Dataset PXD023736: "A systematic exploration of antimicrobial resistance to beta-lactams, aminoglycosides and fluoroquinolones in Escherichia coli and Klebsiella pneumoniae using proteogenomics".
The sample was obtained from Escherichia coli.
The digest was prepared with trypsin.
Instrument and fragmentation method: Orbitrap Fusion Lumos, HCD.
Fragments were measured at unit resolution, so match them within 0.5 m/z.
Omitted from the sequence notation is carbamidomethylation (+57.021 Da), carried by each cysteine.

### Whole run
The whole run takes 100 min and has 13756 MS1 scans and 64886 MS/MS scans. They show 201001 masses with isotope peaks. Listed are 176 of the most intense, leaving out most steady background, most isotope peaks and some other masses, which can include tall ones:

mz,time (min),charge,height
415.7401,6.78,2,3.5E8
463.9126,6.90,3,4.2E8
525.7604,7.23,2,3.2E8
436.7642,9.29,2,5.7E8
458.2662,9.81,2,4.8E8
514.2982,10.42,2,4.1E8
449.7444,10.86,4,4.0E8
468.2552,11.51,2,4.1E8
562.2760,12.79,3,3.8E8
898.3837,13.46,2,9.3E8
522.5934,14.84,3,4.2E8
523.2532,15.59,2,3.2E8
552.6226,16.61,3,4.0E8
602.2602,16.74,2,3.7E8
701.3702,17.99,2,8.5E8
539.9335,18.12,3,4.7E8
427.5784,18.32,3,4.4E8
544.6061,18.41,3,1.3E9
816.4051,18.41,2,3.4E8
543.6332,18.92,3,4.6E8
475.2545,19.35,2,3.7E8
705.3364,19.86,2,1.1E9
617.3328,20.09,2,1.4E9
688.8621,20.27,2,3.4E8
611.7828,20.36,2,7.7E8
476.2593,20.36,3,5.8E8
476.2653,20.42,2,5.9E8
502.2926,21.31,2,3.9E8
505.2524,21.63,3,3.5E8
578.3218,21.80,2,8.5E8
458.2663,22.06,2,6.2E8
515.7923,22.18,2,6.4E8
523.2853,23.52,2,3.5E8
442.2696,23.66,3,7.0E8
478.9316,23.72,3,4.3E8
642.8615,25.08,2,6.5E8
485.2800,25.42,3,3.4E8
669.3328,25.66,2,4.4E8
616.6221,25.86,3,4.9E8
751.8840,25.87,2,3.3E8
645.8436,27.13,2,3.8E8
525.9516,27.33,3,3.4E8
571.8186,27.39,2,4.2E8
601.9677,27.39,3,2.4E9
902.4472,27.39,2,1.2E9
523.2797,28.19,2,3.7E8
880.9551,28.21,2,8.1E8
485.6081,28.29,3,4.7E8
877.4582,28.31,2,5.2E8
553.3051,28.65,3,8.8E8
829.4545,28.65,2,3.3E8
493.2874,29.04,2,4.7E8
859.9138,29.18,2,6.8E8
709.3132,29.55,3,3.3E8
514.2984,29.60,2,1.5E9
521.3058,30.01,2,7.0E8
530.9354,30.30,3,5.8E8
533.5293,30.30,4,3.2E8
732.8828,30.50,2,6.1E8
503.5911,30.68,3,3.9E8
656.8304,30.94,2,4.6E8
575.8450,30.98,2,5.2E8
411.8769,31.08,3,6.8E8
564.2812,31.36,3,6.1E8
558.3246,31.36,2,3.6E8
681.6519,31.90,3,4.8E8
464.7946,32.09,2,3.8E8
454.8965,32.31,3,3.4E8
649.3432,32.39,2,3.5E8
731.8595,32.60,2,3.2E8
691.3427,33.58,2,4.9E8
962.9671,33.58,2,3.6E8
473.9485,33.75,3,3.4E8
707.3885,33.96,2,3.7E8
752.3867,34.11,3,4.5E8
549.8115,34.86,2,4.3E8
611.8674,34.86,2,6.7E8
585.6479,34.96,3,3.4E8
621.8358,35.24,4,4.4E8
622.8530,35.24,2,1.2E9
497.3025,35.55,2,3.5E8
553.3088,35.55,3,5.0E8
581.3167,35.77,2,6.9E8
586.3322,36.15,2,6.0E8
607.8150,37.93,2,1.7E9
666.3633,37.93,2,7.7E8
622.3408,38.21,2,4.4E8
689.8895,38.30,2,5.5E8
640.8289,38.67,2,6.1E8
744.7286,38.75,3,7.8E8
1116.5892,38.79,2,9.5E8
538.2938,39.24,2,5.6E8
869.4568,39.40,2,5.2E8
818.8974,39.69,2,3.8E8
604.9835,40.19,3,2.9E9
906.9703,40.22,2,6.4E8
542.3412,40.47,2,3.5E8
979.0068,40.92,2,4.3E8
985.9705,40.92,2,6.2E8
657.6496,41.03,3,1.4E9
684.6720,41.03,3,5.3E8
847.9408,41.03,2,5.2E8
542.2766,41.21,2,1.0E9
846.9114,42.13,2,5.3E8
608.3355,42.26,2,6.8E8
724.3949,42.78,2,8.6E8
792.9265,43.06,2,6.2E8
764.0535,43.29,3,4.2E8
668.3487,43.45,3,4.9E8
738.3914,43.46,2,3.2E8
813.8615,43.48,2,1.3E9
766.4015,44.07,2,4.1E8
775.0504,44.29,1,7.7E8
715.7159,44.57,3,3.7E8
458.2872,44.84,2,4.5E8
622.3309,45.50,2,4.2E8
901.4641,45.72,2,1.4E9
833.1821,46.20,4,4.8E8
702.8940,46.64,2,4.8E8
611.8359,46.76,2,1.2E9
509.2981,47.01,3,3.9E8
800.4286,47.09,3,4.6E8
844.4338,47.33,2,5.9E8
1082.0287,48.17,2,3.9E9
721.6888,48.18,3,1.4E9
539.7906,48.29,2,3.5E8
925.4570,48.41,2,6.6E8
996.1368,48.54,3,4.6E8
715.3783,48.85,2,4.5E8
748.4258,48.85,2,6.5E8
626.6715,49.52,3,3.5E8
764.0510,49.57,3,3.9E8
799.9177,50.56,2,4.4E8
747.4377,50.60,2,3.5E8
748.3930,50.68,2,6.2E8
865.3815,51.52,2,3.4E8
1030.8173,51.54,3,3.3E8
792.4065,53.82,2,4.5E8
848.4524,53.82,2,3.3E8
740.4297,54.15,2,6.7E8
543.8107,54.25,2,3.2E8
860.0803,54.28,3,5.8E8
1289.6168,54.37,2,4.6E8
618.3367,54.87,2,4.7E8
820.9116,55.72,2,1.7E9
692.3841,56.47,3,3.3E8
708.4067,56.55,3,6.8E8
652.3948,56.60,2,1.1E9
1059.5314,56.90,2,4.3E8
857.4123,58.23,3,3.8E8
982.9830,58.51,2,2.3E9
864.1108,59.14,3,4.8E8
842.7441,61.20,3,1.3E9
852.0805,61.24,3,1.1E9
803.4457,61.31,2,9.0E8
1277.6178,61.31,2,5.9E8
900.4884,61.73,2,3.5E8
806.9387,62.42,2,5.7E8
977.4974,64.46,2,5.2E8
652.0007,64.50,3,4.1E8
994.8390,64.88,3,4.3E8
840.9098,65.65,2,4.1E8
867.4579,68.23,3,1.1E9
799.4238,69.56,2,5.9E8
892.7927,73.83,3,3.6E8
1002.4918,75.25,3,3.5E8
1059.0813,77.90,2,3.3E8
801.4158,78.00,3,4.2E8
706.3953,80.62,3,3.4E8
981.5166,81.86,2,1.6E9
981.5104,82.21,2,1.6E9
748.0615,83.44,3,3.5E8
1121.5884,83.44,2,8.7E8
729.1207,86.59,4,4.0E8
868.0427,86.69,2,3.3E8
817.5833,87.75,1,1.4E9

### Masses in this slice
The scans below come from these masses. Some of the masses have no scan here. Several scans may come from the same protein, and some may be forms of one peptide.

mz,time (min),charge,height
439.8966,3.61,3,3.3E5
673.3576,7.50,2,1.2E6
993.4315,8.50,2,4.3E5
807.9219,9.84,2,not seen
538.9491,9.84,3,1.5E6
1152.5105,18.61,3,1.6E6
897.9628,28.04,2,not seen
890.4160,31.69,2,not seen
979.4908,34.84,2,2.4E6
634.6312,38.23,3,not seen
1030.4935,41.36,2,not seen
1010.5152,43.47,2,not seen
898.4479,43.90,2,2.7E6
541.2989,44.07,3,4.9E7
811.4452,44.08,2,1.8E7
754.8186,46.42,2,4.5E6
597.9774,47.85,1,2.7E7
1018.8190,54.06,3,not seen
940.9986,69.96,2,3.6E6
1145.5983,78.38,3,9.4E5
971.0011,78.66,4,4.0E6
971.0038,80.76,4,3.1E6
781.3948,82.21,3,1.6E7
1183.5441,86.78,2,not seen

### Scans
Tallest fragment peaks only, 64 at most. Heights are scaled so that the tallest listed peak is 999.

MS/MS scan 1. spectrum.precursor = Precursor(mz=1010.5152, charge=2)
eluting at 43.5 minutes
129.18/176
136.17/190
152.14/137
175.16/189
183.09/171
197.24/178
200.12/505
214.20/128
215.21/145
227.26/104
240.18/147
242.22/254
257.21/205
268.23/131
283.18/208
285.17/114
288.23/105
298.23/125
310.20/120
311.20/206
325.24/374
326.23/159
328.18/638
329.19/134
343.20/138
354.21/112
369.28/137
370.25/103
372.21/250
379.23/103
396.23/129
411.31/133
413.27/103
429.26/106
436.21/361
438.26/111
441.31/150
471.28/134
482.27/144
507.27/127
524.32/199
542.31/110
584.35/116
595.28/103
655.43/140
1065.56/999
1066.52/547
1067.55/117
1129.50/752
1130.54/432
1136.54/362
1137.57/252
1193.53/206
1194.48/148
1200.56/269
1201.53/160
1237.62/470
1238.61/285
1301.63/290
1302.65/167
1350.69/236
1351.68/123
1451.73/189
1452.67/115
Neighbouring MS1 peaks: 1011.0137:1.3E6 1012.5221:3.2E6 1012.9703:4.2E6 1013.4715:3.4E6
Assignments: y1 at 175.16 | y3 at 379.23 | y4 at 436.21 | y11 at 1193.53 | b2 at 200.12 | b3 at 328.18 | b4 at 441.31 | b5 at 542.31 | b6 at 655.43 | b11 at 1200.56 | b12 at 1301.63 | b2-NH3 at 183.09 | b3-H2O at 310.20 | b3-NH3 at 311.20 | b5-H2O at 524.32 | a4 at 413.27 | y11 M+1 at 1194.48 | b11 M+1 at 1201.53 | b12 M+1 at 1302.65
Best candidate: AQQLTLTAPEM(+15.99)TALVGGM(+15.99)R (99%)

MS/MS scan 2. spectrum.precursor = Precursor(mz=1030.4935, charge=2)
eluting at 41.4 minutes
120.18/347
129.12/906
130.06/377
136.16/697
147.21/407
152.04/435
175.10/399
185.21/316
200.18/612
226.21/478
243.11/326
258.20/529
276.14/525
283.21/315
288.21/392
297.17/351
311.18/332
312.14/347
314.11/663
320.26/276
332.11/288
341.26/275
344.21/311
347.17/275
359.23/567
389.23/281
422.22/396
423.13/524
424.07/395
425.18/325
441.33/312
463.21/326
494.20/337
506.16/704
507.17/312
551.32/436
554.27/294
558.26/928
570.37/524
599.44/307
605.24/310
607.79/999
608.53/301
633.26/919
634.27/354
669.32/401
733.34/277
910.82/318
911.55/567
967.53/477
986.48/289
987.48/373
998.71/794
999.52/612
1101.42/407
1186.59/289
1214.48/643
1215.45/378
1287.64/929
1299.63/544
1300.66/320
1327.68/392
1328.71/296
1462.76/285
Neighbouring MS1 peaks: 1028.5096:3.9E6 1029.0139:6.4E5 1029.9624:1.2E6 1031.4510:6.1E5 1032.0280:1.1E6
Assignments: y1 at 147.21 | y2 at 276.14 | y3 at 423.13 | y4 at 570.37 | y5 at 733.34 | b2 at 320.26 | b5 at 633.26 | b8 at 987.48 | b9 at 1101.42 | b10 at 1214.48 | b11 at 1327.68 | a1 at 129.12 | a3 at 389.23 | a10 at 1186.59 | a12 at 1462.76 | imm F at 120.18 | imm Y at 136.16 | b5 M+1 at 634.27 | b10 M+1 at 1215.45 | b11 M+1 at 1328.71
Best candidate: RYPSEPQENLLYFM(+15.99)EK (99%)

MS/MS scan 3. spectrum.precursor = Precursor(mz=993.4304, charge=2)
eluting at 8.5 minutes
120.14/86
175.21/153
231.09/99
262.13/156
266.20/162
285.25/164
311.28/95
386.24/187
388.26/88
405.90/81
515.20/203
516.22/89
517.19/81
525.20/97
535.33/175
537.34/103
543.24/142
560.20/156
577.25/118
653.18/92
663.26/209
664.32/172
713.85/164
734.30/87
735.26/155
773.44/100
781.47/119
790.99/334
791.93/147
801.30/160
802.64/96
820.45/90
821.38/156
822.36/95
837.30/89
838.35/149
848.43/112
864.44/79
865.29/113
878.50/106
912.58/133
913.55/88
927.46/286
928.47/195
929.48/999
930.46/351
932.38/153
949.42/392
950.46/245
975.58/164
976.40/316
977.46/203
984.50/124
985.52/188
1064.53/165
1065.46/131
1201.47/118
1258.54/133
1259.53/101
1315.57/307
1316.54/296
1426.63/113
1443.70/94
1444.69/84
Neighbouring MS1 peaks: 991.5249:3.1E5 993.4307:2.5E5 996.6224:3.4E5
Assignments: no assignments
Best candidate: unassigned

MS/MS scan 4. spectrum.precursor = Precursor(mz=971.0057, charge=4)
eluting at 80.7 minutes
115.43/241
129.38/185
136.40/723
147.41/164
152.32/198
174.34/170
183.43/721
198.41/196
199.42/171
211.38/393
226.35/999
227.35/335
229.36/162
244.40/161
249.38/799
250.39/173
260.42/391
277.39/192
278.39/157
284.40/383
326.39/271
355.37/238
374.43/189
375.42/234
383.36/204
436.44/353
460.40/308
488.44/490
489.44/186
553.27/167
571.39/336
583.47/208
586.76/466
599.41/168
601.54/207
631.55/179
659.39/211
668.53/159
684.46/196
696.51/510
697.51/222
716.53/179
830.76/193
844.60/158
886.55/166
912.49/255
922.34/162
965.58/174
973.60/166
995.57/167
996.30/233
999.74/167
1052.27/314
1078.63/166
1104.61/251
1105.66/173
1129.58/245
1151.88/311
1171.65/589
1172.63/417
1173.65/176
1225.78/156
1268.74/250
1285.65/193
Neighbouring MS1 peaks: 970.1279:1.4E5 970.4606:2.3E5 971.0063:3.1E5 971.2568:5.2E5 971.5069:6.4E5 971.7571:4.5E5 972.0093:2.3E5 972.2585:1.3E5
Assignments: y1 at 147.41 | y2 at 260.42 | y3 at 375.42 | y4 at 488.44 | y5 at 601.54 | y6 at 716.53 | y7 at 844.60 | y8 at 973.60 | y10 at 1171.65 | y11 at 1285.65 | b2 at 277.39 | b6 at 659.39 | y5-H2O at 583.47 | y11-NH3 at 1268.74 | b9-H2O at 995.57 | b20-H2O^2 at 1151.88 | a2 at 249.38 | imm Y at 136.40 | y4 M+1 at 489.44 | y10 M+1 at 1172.63
Best candidate: YIGPEVPKEDLIW(+3.99)QDPLPQPIYNPTEQDIIDLK (30%)

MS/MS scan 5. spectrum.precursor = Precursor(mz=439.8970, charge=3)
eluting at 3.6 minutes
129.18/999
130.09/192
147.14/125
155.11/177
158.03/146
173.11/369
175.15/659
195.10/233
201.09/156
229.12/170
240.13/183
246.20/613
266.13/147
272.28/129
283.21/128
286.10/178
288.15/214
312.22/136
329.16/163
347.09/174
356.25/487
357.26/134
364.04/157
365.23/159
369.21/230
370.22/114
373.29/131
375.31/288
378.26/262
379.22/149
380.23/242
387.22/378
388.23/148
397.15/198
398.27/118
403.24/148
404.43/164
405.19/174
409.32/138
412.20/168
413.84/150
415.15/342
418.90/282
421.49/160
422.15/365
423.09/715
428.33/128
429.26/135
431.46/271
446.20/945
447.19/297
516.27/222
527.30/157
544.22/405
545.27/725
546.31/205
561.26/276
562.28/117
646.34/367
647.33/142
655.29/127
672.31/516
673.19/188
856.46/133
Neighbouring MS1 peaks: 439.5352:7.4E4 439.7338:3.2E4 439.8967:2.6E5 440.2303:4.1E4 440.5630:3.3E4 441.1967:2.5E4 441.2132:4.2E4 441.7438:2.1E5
Assignments: y1 at 175.15 | y2 at 246.20 | y3 at 375.31 | y4 at 446.20 | y5 at 545.27 | y6 at 646.34 | b2 at 286.10 | b3 at 415.15 | b4 at 544.22 | b5 at 672.31 | y2-NH3 at 229.12 | b3-H2O at 397.15 | a1 at 129.18 | a3 or b6^2 at 387.22 | y4 M+1 at 447.19 | y5 M+1 at 546.31 | y6 M+1 at 647.33 | b5 M+1 at 673.19
Best candidate: REEEKTVAEAR (99%)

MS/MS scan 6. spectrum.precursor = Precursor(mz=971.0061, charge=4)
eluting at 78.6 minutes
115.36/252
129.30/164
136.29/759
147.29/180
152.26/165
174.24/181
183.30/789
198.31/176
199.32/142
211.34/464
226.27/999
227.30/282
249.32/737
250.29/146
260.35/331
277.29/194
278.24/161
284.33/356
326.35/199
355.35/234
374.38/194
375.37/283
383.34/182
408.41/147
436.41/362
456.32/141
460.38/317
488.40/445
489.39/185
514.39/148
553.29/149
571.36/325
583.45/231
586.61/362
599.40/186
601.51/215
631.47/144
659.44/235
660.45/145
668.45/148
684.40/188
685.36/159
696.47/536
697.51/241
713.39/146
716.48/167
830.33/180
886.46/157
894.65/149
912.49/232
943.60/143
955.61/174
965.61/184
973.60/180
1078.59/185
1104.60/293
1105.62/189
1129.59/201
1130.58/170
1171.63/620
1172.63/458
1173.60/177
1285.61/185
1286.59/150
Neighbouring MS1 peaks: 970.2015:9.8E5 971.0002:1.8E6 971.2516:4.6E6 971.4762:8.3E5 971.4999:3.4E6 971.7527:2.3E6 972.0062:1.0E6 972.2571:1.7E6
Assignments: y1 at 147.29 | y2 at 260.35 | y3 at 375.37 | y4 at 488.40 | y5 at 601.51 | y6 at 716.48 | y8 at 973.60 | y10 at 1171.63 | y10^2 at 586.61 | y11 at 1285.61 | y14^2 at 830.33 | b2 at 277.29 | b6 at 659.44 | b15^2 at 894.65 | y5-H2O at 583.45 | y8-H2O at 955.61 | a2 at 249.32 | a6 at 631.47 | imm Y at 136.29 | y4 M+1 at 489.39 | y10 M+1 at 1172.63 | y11 M+1 at 1286.59
Best candidate: YIGPEVPKEDLIW(+3.99)QDPLPQPIYNPTEQDIIDLK (30%)

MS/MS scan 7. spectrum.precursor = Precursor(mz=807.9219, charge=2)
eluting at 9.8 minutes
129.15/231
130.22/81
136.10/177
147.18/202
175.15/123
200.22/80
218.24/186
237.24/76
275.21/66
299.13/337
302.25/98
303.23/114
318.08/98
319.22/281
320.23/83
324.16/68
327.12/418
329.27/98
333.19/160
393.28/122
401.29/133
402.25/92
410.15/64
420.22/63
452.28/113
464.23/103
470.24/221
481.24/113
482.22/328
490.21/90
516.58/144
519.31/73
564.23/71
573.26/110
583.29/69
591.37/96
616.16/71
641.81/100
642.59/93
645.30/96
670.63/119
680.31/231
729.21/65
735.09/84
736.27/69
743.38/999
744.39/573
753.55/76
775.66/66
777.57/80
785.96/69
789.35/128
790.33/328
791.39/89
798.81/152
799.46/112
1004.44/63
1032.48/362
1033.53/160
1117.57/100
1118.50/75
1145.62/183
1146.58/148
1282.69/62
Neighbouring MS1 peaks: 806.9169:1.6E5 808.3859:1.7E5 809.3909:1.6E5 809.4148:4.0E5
Assignments: y1 at 147.18 | y3 at 333.19 | y4 at 470.24 | y5 at 583.29 | b2 at 237.24 | b3 at 393.28 | b4 at 490.21 | b7 at 790.33 | b9 at 1032.48 | b10 at 1145.62 | b11 at 1282.69 | b11^2 at 641.81 | b13^2 at 735.09 | y1-H2O at 129.15 | a5 at 591.37 | y4-H2O or b8^2 at 452.28 | prec-H2O^2 at 798.81 | b7 M+1 at 791.39 | b9 M+1 at 1033.53 | b10 M+1 at 1146.58
Best candidate: VHRPEGNLEIHGEK (99%)

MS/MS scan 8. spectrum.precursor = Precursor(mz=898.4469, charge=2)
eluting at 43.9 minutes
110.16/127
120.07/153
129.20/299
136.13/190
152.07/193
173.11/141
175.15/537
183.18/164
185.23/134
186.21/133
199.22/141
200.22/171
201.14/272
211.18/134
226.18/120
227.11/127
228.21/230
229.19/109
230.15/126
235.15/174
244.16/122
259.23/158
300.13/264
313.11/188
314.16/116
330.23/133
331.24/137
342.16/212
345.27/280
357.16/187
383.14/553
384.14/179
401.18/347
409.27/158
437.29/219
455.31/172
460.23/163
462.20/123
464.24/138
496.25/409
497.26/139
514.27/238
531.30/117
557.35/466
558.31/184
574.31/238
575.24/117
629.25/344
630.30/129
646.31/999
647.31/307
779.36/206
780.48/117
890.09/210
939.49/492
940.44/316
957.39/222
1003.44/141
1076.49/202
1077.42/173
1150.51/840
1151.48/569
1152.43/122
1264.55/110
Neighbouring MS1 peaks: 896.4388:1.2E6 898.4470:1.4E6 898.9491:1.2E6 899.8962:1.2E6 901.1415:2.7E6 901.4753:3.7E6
Assignments: y1 at 175.15 | y4 at 464.24 | y10 at 1150.51 | b4 at 531.30 | b5 at 646.31 | y2-H2O at 228.21 | b4-NH3 at 514.27 | b5-NH3 at 629.25 | a1 at 129.20 | imm F at 120.07 | b5-NH3 M+1 at 630.30 | b5 M+1 at 647.31 | y10 M+1 at 1151.48
Best candidate: RFLNDPQAFNEAFAR (90%)

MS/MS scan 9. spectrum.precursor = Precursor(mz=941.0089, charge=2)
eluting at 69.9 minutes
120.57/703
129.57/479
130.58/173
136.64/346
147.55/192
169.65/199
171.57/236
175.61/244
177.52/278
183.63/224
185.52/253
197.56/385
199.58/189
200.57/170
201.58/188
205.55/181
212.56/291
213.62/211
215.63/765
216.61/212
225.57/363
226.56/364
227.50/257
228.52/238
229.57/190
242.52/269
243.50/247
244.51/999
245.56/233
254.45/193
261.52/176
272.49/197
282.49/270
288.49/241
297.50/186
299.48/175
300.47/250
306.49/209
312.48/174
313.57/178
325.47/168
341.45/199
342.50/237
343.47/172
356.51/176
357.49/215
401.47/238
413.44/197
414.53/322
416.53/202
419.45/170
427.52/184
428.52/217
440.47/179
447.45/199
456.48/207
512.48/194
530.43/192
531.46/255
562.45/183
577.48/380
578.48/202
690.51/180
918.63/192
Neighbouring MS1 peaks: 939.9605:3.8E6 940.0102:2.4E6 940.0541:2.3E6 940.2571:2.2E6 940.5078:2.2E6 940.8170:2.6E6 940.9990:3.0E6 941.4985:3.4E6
Assignments: y1 at 147.55 | y2 at 244.51 | y3 at 357.49 | y4 at 414.53 | y5 at 577.48 | y6 at 690.51 | y8 at 918.63 | b3 at 300.47 | b4 at 447.45 | y2-H2O at 226.56 | b2-H2O at 225.57 | b3-H2O at 282.49 | b5-H2O at 530.43 | a2 at 215.63 | a3 at 272.49 | a4 at 419.45 | imm F at 120.57
Best candidate: EIGFTSTNIDLIYGLPK (99%)

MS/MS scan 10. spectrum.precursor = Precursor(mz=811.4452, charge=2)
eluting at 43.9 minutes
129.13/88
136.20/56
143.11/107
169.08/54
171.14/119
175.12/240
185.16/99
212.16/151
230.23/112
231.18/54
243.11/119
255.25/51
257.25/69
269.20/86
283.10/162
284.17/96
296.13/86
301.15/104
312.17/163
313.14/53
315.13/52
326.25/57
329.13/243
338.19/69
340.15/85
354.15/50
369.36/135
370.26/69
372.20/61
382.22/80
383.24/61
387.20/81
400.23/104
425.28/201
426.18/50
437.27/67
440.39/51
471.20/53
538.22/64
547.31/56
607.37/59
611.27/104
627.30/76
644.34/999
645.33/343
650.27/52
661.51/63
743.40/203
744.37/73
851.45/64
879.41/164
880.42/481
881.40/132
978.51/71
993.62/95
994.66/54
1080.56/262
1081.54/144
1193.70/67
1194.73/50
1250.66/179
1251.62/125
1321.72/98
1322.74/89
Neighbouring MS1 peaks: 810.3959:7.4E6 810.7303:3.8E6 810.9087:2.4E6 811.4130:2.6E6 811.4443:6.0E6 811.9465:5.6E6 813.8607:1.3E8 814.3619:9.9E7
Assignments: y1 at 175.12 | y3 at 329.13 | y4 at 400.23 | y5 at 547.31 | y6 at 644.34 | y7 at 743.40 | y8 at 880.42 | y9 at 993.62 | y10 at 1080.56 | y11 at 1193.70 | y12 at 1250.66 | y13 at 1321.72 | y13^2 at 661.51 | b2 at 143.11 | b3 at 230.23 | b4 at 301.15 | b5 at 372.20 | b10 at 879.41 | b11 at 978.51 | y3-NH3 at 312.17 | y4-H2O at 382.22 | y6-NH3 at 627.30 | b3-H2O at 212.16 | b4-H2O at 283.10 | b5-H2O at 354.15 | b8-H2O at 611.27 | a10 at 851.45 | y6 M+1 at 645.33 | y7 M+1 at 744.37 | y8 M+1 at 881.40 | y9 M+1 at 994.66 | y10 M+1 at 1081.54 | y12 M+1 at 1251.62 | y13 M+1 at 1322.74
Best candidate: AASAAGLSIHVPFAPGR (99%)

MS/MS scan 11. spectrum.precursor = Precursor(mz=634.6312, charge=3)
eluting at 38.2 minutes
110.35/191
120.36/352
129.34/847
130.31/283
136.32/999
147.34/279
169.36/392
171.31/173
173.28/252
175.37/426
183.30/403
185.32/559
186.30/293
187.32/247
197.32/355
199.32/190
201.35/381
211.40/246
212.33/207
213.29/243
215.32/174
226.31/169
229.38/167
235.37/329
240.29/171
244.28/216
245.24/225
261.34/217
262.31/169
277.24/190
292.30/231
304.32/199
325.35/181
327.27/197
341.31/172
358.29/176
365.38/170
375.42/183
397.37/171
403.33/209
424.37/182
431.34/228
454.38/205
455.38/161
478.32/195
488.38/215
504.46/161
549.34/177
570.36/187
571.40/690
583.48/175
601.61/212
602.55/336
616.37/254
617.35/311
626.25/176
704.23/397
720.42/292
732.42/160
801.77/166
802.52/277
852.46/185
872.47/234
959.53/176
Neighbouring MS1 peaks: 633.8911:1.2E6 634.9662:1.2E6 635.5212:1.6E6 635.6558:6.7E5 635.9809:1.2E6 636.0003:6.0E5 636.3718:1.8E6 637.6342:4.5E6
Assignments: y1 at 175.37 | y2 at 365.38 | y2^2 at 183.30 | y3 at 478.32 | y4 at 549.34 | y6 at 720.42 | b7-H2O^2 at 454.38 | b2 or b4^2 at 292.30 | imm Y at 136.32
Best candidate: QYYQQVDEQGNALW(+3.99)R (90%)

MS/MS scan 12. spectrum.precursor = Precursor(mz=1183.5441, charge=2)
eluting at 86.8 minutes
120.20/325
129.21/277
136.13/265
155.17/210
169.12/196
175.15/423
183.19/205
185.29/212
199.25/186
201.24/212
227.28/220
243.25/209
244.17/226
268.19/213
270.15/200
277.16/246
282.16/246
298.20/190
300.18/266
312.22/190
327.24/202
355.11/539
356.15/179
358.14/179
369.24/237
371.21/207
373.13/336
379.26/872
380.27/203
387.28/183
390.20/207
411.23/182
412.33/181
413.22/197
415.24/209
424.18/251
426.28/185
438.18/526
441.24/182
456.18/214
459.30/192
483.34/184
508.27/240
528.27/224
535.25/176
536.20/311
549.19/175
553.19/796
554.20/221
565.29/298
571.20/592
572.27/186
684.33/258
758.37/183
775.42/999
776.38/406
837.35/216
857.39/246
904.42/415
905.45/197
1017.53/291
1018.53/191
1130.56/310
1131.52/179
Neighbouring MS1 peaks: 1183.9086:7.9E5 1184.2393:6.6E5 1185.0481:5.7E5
Assignments: y1 at 175.15 | y3 at 379.26 | y5 at 565.29 | y7 at 775.42 | y8 at 904.42 | y9 at 1017.53 | y10 at 1130.56 | b3 at 355.11 | b4 at 456.18 | b5 at 571.20 | b6 at 684.33 | y7-NH3 at 758.37 | b4-H2O at 438.18 | b5-H2O at 553.19 | imm F at 120.20 | b3 M+1 at 356.15 | y3 M+1 at 380.27 | b5 M+1 at 572.27 | y7 M+1 at 776.38 | y8 M+1 at 905.45 | y9 M+1 at 1018.53 | y10 M+1 at 1131.52
Best candidate: (-17.03)-QDQTDIEM(+15.99)FELLEPIADGFR (99%)

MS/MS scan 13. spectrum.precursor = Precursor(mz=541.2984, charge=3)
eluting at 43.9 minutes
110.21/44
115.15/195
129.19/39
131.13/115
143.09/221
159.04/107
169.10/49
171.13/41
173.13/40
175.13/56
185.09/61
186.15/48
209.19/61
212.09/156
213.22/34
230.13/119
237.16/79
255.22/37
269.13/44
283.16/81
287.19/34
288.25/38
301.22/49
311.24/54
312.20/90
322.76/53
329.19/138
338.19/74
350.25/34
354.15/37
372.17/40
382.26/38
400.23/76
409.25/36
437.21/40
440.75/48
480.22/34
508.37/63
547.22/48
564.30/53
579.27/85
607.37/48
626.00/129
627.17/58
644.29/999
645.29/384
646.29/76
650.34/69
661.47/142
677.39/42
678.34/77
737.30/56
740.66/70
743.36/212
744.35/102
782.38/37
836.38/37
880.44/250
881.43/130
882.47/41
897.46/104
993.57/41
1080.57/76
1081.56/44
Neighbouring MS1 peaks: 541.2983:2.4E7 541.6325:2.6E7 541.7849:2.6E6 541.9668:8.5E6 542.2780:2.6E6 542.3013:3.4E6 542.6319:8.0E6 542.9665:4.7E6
Same neutral mass as scan 10, in a different charge state and at about the same time. Recurring here: that scan's y4, y5, y6, y7, y8, y9, y10 and y13^2.
Assignments: y1 at 175.13 | y3 at 329.19 | y4 at 400.23 | y5 at 547.22 | y6 at 644.29 | y6^2 at 322.76 | y7 at 743.36 | y8 at 880.44 | y9 at 993.57 | y10 at 1080.57 | y12^2 at 626.00 | y13^2 at 661.47 | b2 at 143.09 | b3 at 230.13 | b4 at 301.22 | y3-H2O at 311.24 | y3-NH3 at 312.20 | y4-H2O at 382.26 | b3-H2O at 212.09 | b4-H2O at 283.16 | b5-H2O at 354.15 | a2 at 115.15 | y6 M+1 at 645.29 | y7 M+1 at 744.35 | y8 M+1 at 881.43 | y10 M+1 at 1081.56
Best candidate: AASAAGLSIHVPFAPGR (99%)

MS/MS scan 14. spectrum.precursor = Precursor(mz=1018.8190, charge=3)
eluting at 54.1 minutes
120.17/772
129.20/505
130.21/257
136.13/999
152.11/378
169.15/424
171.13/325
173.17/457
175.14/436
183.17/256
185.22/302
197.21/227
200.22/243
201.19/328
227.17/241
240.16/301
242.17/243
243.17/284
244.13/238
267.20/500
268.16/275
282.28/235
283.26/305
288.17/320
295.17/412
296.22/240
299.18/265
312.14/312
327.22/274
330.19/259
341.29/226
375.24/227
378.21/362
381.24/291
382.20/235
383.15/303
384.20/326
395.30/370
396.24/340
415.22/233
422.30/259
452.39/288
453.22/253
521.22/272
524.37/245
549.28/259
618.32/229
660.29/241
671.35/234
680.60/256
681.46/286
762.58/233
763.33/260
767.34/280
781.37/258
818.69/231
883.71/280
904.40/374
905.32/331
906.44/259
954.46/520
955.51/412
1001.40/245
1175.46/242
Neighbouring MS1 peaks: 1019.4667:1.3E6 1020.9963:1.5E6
Assignments: y1 at 175.14 | y3 at 395.30 | y4 at 524.37 | y5^2 at 327.22 | y6 at 767.34 | y6^2 at 384.20 | y7 at 904.40 | y10 at 1175.46 | b2 at 295.17 | b12^2 at 762.58 | b14^2 at 883.71 | b19^3 at 763.33 | a2 at 267.20 | b3-H2O or y3-NH3 at 378.21 | imm F at 120.17 | imm Y at 136.13
Best candidate: FFTVLDDDRHNYLEISAIHNEEGYR isolated at M+1 (95%)

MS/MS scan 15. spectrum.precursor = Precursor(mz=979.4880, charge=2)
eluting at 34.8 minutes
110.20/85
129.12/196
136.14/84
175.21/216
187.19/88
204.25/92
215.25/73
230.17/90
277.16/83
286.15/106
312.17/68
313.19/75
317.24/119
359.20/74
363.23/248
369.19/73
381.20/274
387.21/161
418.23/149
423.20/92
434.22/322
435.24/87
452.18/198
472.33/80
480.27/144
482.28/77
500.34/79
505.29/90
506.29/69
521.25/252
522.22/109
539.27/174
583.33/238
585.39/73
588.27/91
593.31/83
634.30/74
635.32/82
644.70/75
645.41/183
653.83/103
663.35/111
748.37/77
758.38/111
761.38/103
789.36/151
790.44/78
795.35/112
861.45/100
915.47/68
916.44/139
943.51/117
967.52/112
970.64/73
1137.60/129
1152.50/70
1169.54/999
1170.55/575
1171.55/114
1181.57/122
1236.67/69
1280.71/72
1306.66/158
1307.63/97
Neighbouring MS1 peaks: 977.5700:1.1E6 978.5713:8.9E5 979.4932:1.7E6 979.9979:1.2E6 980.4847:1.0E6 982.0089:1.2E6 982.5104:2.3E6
Assignments: y1 at 175.21 | y3 at 418.23 | y5 at 588.27 | y7 at 758.38 | y9 at 943.51 | y9^2 at 472.33 | y11 at 1169.54 | y11^2 at 585.39 | y12 at 1306.66 | y12^2 at 653.83 | b4 at 381.20 | b5 at 452.18 | b6 at 539.27 | b8 at 789.36 | y2-H2O at 286.15 | y4-NH3 at 500.34 | y11-NH3 at 1152.50 | b4-H2O at 363.23 | b5-H2O at 434.22 | b6-H2O at 521.25 | b7-H2O at 634.30 | b7-NH3 at 635.32 | a8 at 761.38 | prec-H2O^2 at 970.64 | imm H at 110.20 | b8 M+1 at 790.44 | y11 M+1 at 1170.55 | y12 M+1 at 1307.63
Best candidate: (-17.03)-QPATASLHPENAGIAVNER (99%)

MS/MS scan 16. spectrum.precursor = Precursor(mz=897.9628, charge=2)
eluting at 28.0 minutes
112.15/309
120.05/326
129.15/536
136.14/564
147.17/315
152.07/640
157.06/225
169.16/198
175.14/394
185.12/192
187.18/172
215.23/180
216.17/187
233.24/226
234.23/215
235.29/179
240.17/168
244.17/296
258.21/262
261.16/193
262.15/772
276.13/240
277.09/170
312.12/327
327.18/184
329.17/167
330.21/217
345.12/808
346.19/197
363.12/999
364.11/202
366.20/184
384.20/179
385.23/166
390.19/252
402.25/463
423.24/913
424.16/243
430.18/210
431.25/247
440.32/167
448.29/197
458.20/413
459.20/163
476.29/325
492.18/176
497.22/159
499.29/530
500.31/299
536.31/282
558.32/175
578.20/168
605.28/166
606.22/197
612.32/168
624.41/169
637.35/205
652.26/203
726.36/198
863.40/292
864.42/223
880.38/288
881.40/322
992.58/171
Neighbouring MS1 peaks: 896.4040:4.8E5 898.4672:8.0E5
Assignments: y1 at 175.14 | y3 at 402.25 | y4 at 499.29 | y5 at 612.32 | y6 at 726.36 | y7 at 863.40 | y8 at 992.58 | b2 at 261.16 | b3 at 390.19 | y1-H2O at 157.06 | y3-H2O at 384.20 | a1 at 120.05
Best candidate: M(+15.99)LEQTALEHNIPVQR (99%)

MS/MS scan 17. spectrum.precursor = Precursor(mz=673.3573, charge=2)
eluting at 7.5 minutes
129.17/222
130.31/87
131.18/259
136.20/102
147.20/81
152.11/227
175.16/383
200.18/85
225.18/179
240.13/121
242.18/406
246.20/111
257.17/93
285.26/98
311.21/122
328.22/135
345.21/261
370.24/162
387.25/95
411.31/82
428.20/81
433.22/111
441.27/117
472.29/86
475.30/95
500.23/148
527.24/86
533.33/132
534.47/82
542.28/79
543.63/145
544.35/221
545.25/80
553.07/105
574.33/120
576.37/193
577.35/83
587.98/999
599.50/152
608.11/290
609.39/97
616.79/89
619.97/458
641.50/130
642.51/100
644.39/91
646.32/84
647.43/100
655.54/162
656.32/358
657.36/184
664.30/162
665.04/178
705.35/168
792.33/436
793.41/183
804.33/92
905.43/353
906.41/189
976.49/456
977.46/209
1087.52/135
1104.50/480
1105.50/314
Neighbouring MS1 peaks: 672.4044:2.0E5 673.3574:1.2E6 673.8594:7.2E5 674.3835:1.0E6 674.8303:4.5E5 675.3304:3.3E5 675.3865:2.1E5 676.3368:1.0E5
Assignments: y1 at 147.20 | y4 at 475.30 | y5 at 576.37 | y6 at 705.35 | y7 at 792.33 | y8 at 905.43 | y9 at 976.49 | y10 at 1104.50 | y11^2 at 616.79 | b2 at 242.18 | b3 at 370.24 | b4 at 441.27 | y1-H2O at 129.17 | y10-NH3 at 1087.52 | b2-NH3 at 225.18 | prec-H2O^2 at 664.30 | y5 M+1 at 577.35 | y7 M+1 at 793.41 | y8 M+1 at 906.41 | y9 M+1 at 977.46 | y10 M+1 at 1105.50
Best candidate: LQQALSETGRDK (99%)

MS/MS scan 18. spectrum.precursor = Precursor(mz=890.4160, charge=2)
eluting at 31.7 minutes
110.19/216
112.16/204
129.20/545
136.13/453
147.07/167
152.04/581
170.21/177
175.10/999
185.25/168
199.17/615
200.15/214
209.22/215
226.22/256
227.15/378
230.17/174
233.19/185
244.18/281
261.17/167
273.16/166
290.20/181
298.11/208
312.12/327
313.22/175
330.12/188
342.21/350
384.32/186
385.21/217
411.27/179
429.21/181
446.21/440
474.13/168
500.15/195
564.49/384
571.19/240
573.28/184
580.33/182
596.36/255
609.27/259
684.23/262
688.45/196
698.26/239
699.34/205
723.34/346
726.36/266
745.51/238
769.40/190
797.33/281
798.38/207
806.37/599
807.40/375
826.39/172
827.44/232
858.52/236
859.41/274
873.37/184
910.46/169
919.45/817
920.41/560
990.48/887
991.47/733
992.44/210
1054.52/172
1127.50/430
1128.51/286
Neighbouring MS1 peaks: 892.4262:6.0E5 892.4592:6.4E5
Assignments: y1 at 175.10 | y2 at 290.20 | y4 at 446.21 | y5 at 609.27 | y6 at 723.34 | y9 at 1054.52 | y10^2 at 596.36 | b2 at 227.15 | b3 at 342.21 | b4 at 429.21 | b6 at 726.36 | b7 at 797.33 | b8 at 910.46 | b2-H2O at 209.22 | b4-H2O at 411.27 | b5-H2O at 571.19 | a2 at 199.17 | a6 at 698.26 | imm H at 110.19 | imm Y at 136.13
Best candidate: LLDSCHALM(+15.99)NYGVDR (99%)

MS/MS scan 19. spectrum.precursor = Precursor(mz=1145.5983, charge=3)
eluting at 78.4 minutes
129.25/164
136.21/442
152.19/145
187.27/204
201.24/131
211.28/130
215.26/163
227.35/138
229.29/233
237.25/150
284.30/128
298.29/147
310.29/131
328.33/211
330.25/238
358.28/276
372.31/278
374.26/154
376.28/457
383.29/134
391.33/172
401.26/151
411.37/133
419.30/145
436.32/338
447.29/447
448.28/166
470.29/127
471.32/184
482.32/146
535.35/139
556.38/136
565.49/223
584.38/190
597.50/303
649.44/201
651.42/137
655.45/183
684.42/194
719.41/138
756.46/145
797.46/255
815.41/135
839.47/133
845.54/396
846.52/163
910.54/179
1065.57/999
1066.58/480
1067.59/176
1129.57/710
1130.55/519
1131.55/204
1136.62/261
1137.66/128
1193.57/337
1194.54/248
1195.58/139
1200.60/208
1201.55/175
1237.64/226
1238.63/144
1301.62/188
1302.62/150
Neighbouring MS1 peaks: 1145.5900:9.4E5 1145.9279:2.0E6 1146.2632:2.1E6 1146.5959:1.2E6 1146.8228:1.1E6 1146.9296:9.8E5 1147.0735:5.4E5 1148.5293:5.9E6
Assignments: y4 at 436.32 | y5 at 535.35 | y7 at 719.41 | y11 at 1193.57 | y11^2 at 597.50 | b2 at 229.29 | b3 at 328.33 | y4-NH3 at 419.30 | b2-H2O at 211.28 | b3-H2O at 310.29 | b8-H2O at 815.41 | a2 at 201.24 | y11 M+1 at 1194.54
Best candidate: LDVSTTESLLIDKAQQLTLTAPEM(+15.99)TALVGGM(+15.99)R (90%)

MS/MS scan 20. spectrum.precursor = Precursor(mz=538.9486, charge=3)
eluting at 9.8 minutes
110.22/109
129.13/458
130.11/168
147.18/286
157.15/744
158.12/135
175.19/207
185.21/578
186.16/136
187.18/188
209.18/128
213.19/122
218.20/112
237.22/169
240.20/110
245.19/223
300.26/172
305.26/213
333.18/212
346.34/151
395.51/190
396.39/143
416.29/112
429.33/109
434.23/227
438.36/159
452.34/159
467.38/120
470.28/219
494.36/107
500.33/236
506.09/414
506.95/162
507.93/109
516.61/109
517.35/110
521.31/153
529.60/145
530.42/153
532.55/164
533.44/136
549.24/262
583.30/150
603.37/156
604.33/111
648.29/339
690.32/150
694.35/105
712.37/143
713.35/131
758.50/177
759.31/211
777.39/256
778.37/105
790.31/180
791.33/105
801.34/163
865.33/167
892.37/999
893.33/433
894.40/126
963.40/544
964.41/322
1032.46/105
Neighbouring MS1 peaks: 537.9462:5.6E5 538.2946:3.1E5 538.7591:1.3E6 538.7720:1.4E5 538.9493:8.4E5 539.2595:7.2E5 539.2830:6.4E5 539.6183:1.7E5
The same neutral mass as scan 7, in a different charge state and at about the same time. The peaks in common include scan 7's b2, b7, b9, y1, y3 and y5.
Assignments: y1 at 147.18 | y3 at 333.18 | y5 at 583.30 | y6 at 712.37 | y13^2 at 758.50 | y13^3 at 506.09 | b2 at 237.22 | b7 at 790.31 | b9 at 1032.46 | y1-H2O at 129.13 | y6-H2O at 694.35 | a2 at 209.18 | b8^2 or y4-H2O at 452.34 | y4 or y8^2 at 470.28 | imm H at 110.22 | b7 M+1 at 791.33
Best candidate: VHRPEGNLEIHGEK (99%)

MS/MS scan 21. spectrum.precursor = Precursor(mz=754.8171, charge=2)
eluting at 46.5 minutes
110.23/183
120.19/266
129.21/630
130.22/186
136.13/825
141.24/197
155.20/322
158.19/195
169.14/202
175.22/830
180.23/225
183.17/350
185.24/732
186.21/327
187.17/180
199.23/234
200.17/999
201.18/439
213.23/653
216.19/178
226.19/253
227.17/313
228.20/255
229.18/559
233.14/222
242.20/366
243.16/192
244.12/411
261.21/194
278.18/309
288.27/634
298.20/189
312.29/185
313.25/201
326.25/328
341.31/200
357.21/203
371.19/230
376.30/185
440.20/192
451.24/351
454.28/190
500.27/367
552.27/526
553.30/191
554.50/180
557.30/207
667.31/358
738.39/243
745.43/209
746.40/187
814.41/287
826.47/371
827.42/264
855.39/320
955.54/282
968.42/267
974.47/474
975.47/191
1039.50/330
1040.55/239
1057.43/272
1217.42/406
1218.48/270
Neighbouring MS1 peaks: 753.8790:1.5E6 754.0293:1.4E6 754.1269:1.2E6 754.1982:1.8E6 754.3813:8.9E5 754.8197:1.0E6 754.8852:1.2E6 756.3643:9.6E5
Assignments: y1 at 175.22 | y2 at 288.27 | y3 at 451.24 | y4 at 552.27 | y5 at 667.31 | y6 at 814.41 | y7 at 974.47 | y1-NH3 at 158.19 | b3-NH3 at 371.19 | a2 at 200.17 | imm F at 120.19 | imm Y at 136.13 | y4 M+1 at 553.30 | y7 M+1 at 975.47
Best candidate: NICM(+15.99)CFDTYLR (99%)

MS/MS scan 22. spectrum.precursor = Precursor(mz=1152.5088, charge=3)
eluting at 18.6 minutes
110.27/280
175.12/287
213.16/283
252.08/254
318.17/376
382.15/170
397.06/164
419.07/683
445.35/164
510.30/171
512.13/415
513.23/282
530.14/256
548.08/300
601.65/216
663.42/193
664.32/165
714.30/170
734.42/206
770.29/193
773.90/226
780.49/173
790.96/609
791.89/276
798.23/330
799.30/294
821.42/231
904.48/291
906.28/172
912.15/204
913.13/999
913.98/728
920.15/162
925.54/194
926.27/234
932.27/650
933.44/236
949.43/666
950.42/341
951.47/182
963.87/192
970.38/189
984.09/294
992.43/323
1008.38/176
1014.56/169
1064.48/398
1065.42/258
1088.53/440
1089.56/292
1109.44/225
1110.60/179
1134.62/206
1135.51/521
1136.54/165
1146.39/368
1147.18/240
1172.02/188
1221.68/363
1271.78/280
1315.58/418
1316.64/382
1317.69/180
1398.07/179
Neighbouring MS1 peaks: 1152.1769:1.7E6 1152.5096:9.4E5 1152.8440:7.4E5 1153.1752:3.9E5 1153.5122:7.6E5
Assignments: y1 at 175.12 | y7 at 663.42 | y8 at 734.42 | y9 at 821.42 | y10 at 949.43 | y11 at 1064.48 | y14 at 1315.58 | y16^2 at 790.96 | y18^2 at 913.13 | y23^2 at 1172.02 | y27^2 at 1398.07 | y28^3 at 970.38 | b3 at 318.17 | b5 at 548.08 | b19^3 at 714.30 | y19-H2O^2 at 984.09 | b2-H2O at 213.16 | b5-H2O at 530.14 | a7 at 770.29 | b7 or b22^3 at 798.23 | y10 M+1 at 950.42 | y11 M+1 at 1065.42 | y14 M+1 at 1316.64
Best candidate: (+42.01)-STSDDIHNTTATGKCPFHQGGHDQSAGAGTTTR (99%)

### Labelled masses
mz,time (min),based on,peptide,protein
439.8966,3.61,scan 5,REEEKTVAEAR,ycgB
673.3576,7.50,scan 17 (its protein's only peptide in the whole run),LQQALSETGRDK,yjfP (rests on one peptide)
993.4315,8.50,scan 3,unknown,-
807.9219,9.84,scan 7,VHRPEGNLEIHGEK,rclA
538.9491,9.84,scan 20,VHRPEGNLEIHGEK,rclA
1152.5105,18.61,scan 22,(+42.01)-STSDDIHNTTATGKCPFHQGGHDQSAGAGTTTR,katG1 (or a close relative)
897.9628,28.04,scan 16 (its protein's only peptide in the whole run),M(+15.99)LEQTALEHNIPVQR,sgcX (rests on one peptide)
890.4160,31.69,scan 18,LLDSCHALM(+15.99)NYGVDR,ycgB
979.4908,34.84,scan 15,(-17.03)-QPATASLHPENAGIAVNER,rclA
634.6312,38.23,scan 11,QYYQQVDEQGNALW(+3.99)R,hemN
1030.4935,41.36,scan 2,RYPSEPQENLLYFM(+15.99)EK,ycgB
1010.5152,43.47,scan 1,AQQLTLTAPEM(+15.99)TALVGGM(+15.99)R,katG1 (or a close relative)
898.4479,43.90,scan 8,RFLNDPQAFNEAFAR,katG1 (or a close relative)
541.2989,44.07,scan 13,AASAAGLSIHVPFAPGR,katG1 (or a close relative)
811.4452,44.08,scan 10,AASAAGLSIHVPFAPGR,katG1 (or a close relative)
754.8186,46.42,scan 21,NICM(+15.99)CFDTYLR,hemN
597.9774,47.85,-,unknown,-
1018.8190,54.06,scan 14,FFTVLDDDRHNYLEISAIHNEEGYR isolated at M+1,ycgB
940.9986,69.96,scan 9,EIGFTSTNIDLIYGLPK,hemN
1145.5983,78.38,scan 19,LDVSTTESLLIDKAQQLTLTAPEM(+15.99)TALVGGM(+15.99)R,katG1 (or a close relative)
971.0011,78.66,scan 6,YIGPEVPKEDLIW(+3.99)QDPLPQPIYNPTEQDIIDLK (only a guess),"katG1 (or a close relative), if the peptide is right"
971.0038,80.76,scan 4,YIGPEVPKEDLIW(+3.99)QDPLPQPIYNPTEQDIIDLK (only a guess),"katG1 (or a close relative), if the peptide is right"
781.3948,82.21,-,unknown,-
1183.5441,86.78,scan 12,(-17.03)-QDQTDIEM(+15.99)FELLEPIADGFR,katG1 (or a close relative)

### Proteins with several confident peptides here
- Scans 1, 8, 10, 12, 13, 19 and 22: 6 peptides of Catalase-peroxidase 1 (katG1, Q7A978). These scans cover residues 2-34, 392-406, 540-556, 561-580 and 586-617 of its 726 residues. Each could also come from a close relative. Scans 4 and 6 may belong here too.
- Scans 2, 5, 14 and 18: 4 peptides of Uncharacterized protein YcgB (ycgB, P29013). These scans cover residues 172-186, 223-249 and 399-423 of its 510 residues.
- Scans 7, 15 and 20: 2 peptides of Probable pyridine nucleotide-disulfide oxidoreductase RclA (rclA, P77212). These scans cover residues 109-122 and 253-271 of its 441 residues.
- Scans 9, 11 and 21: 3 peptides of Oxygen-independent coproporphyrinogen III oxidase (hemN, P32131). These scans cover residues 200-216, 345-359 and 435-445 of its 457 residues.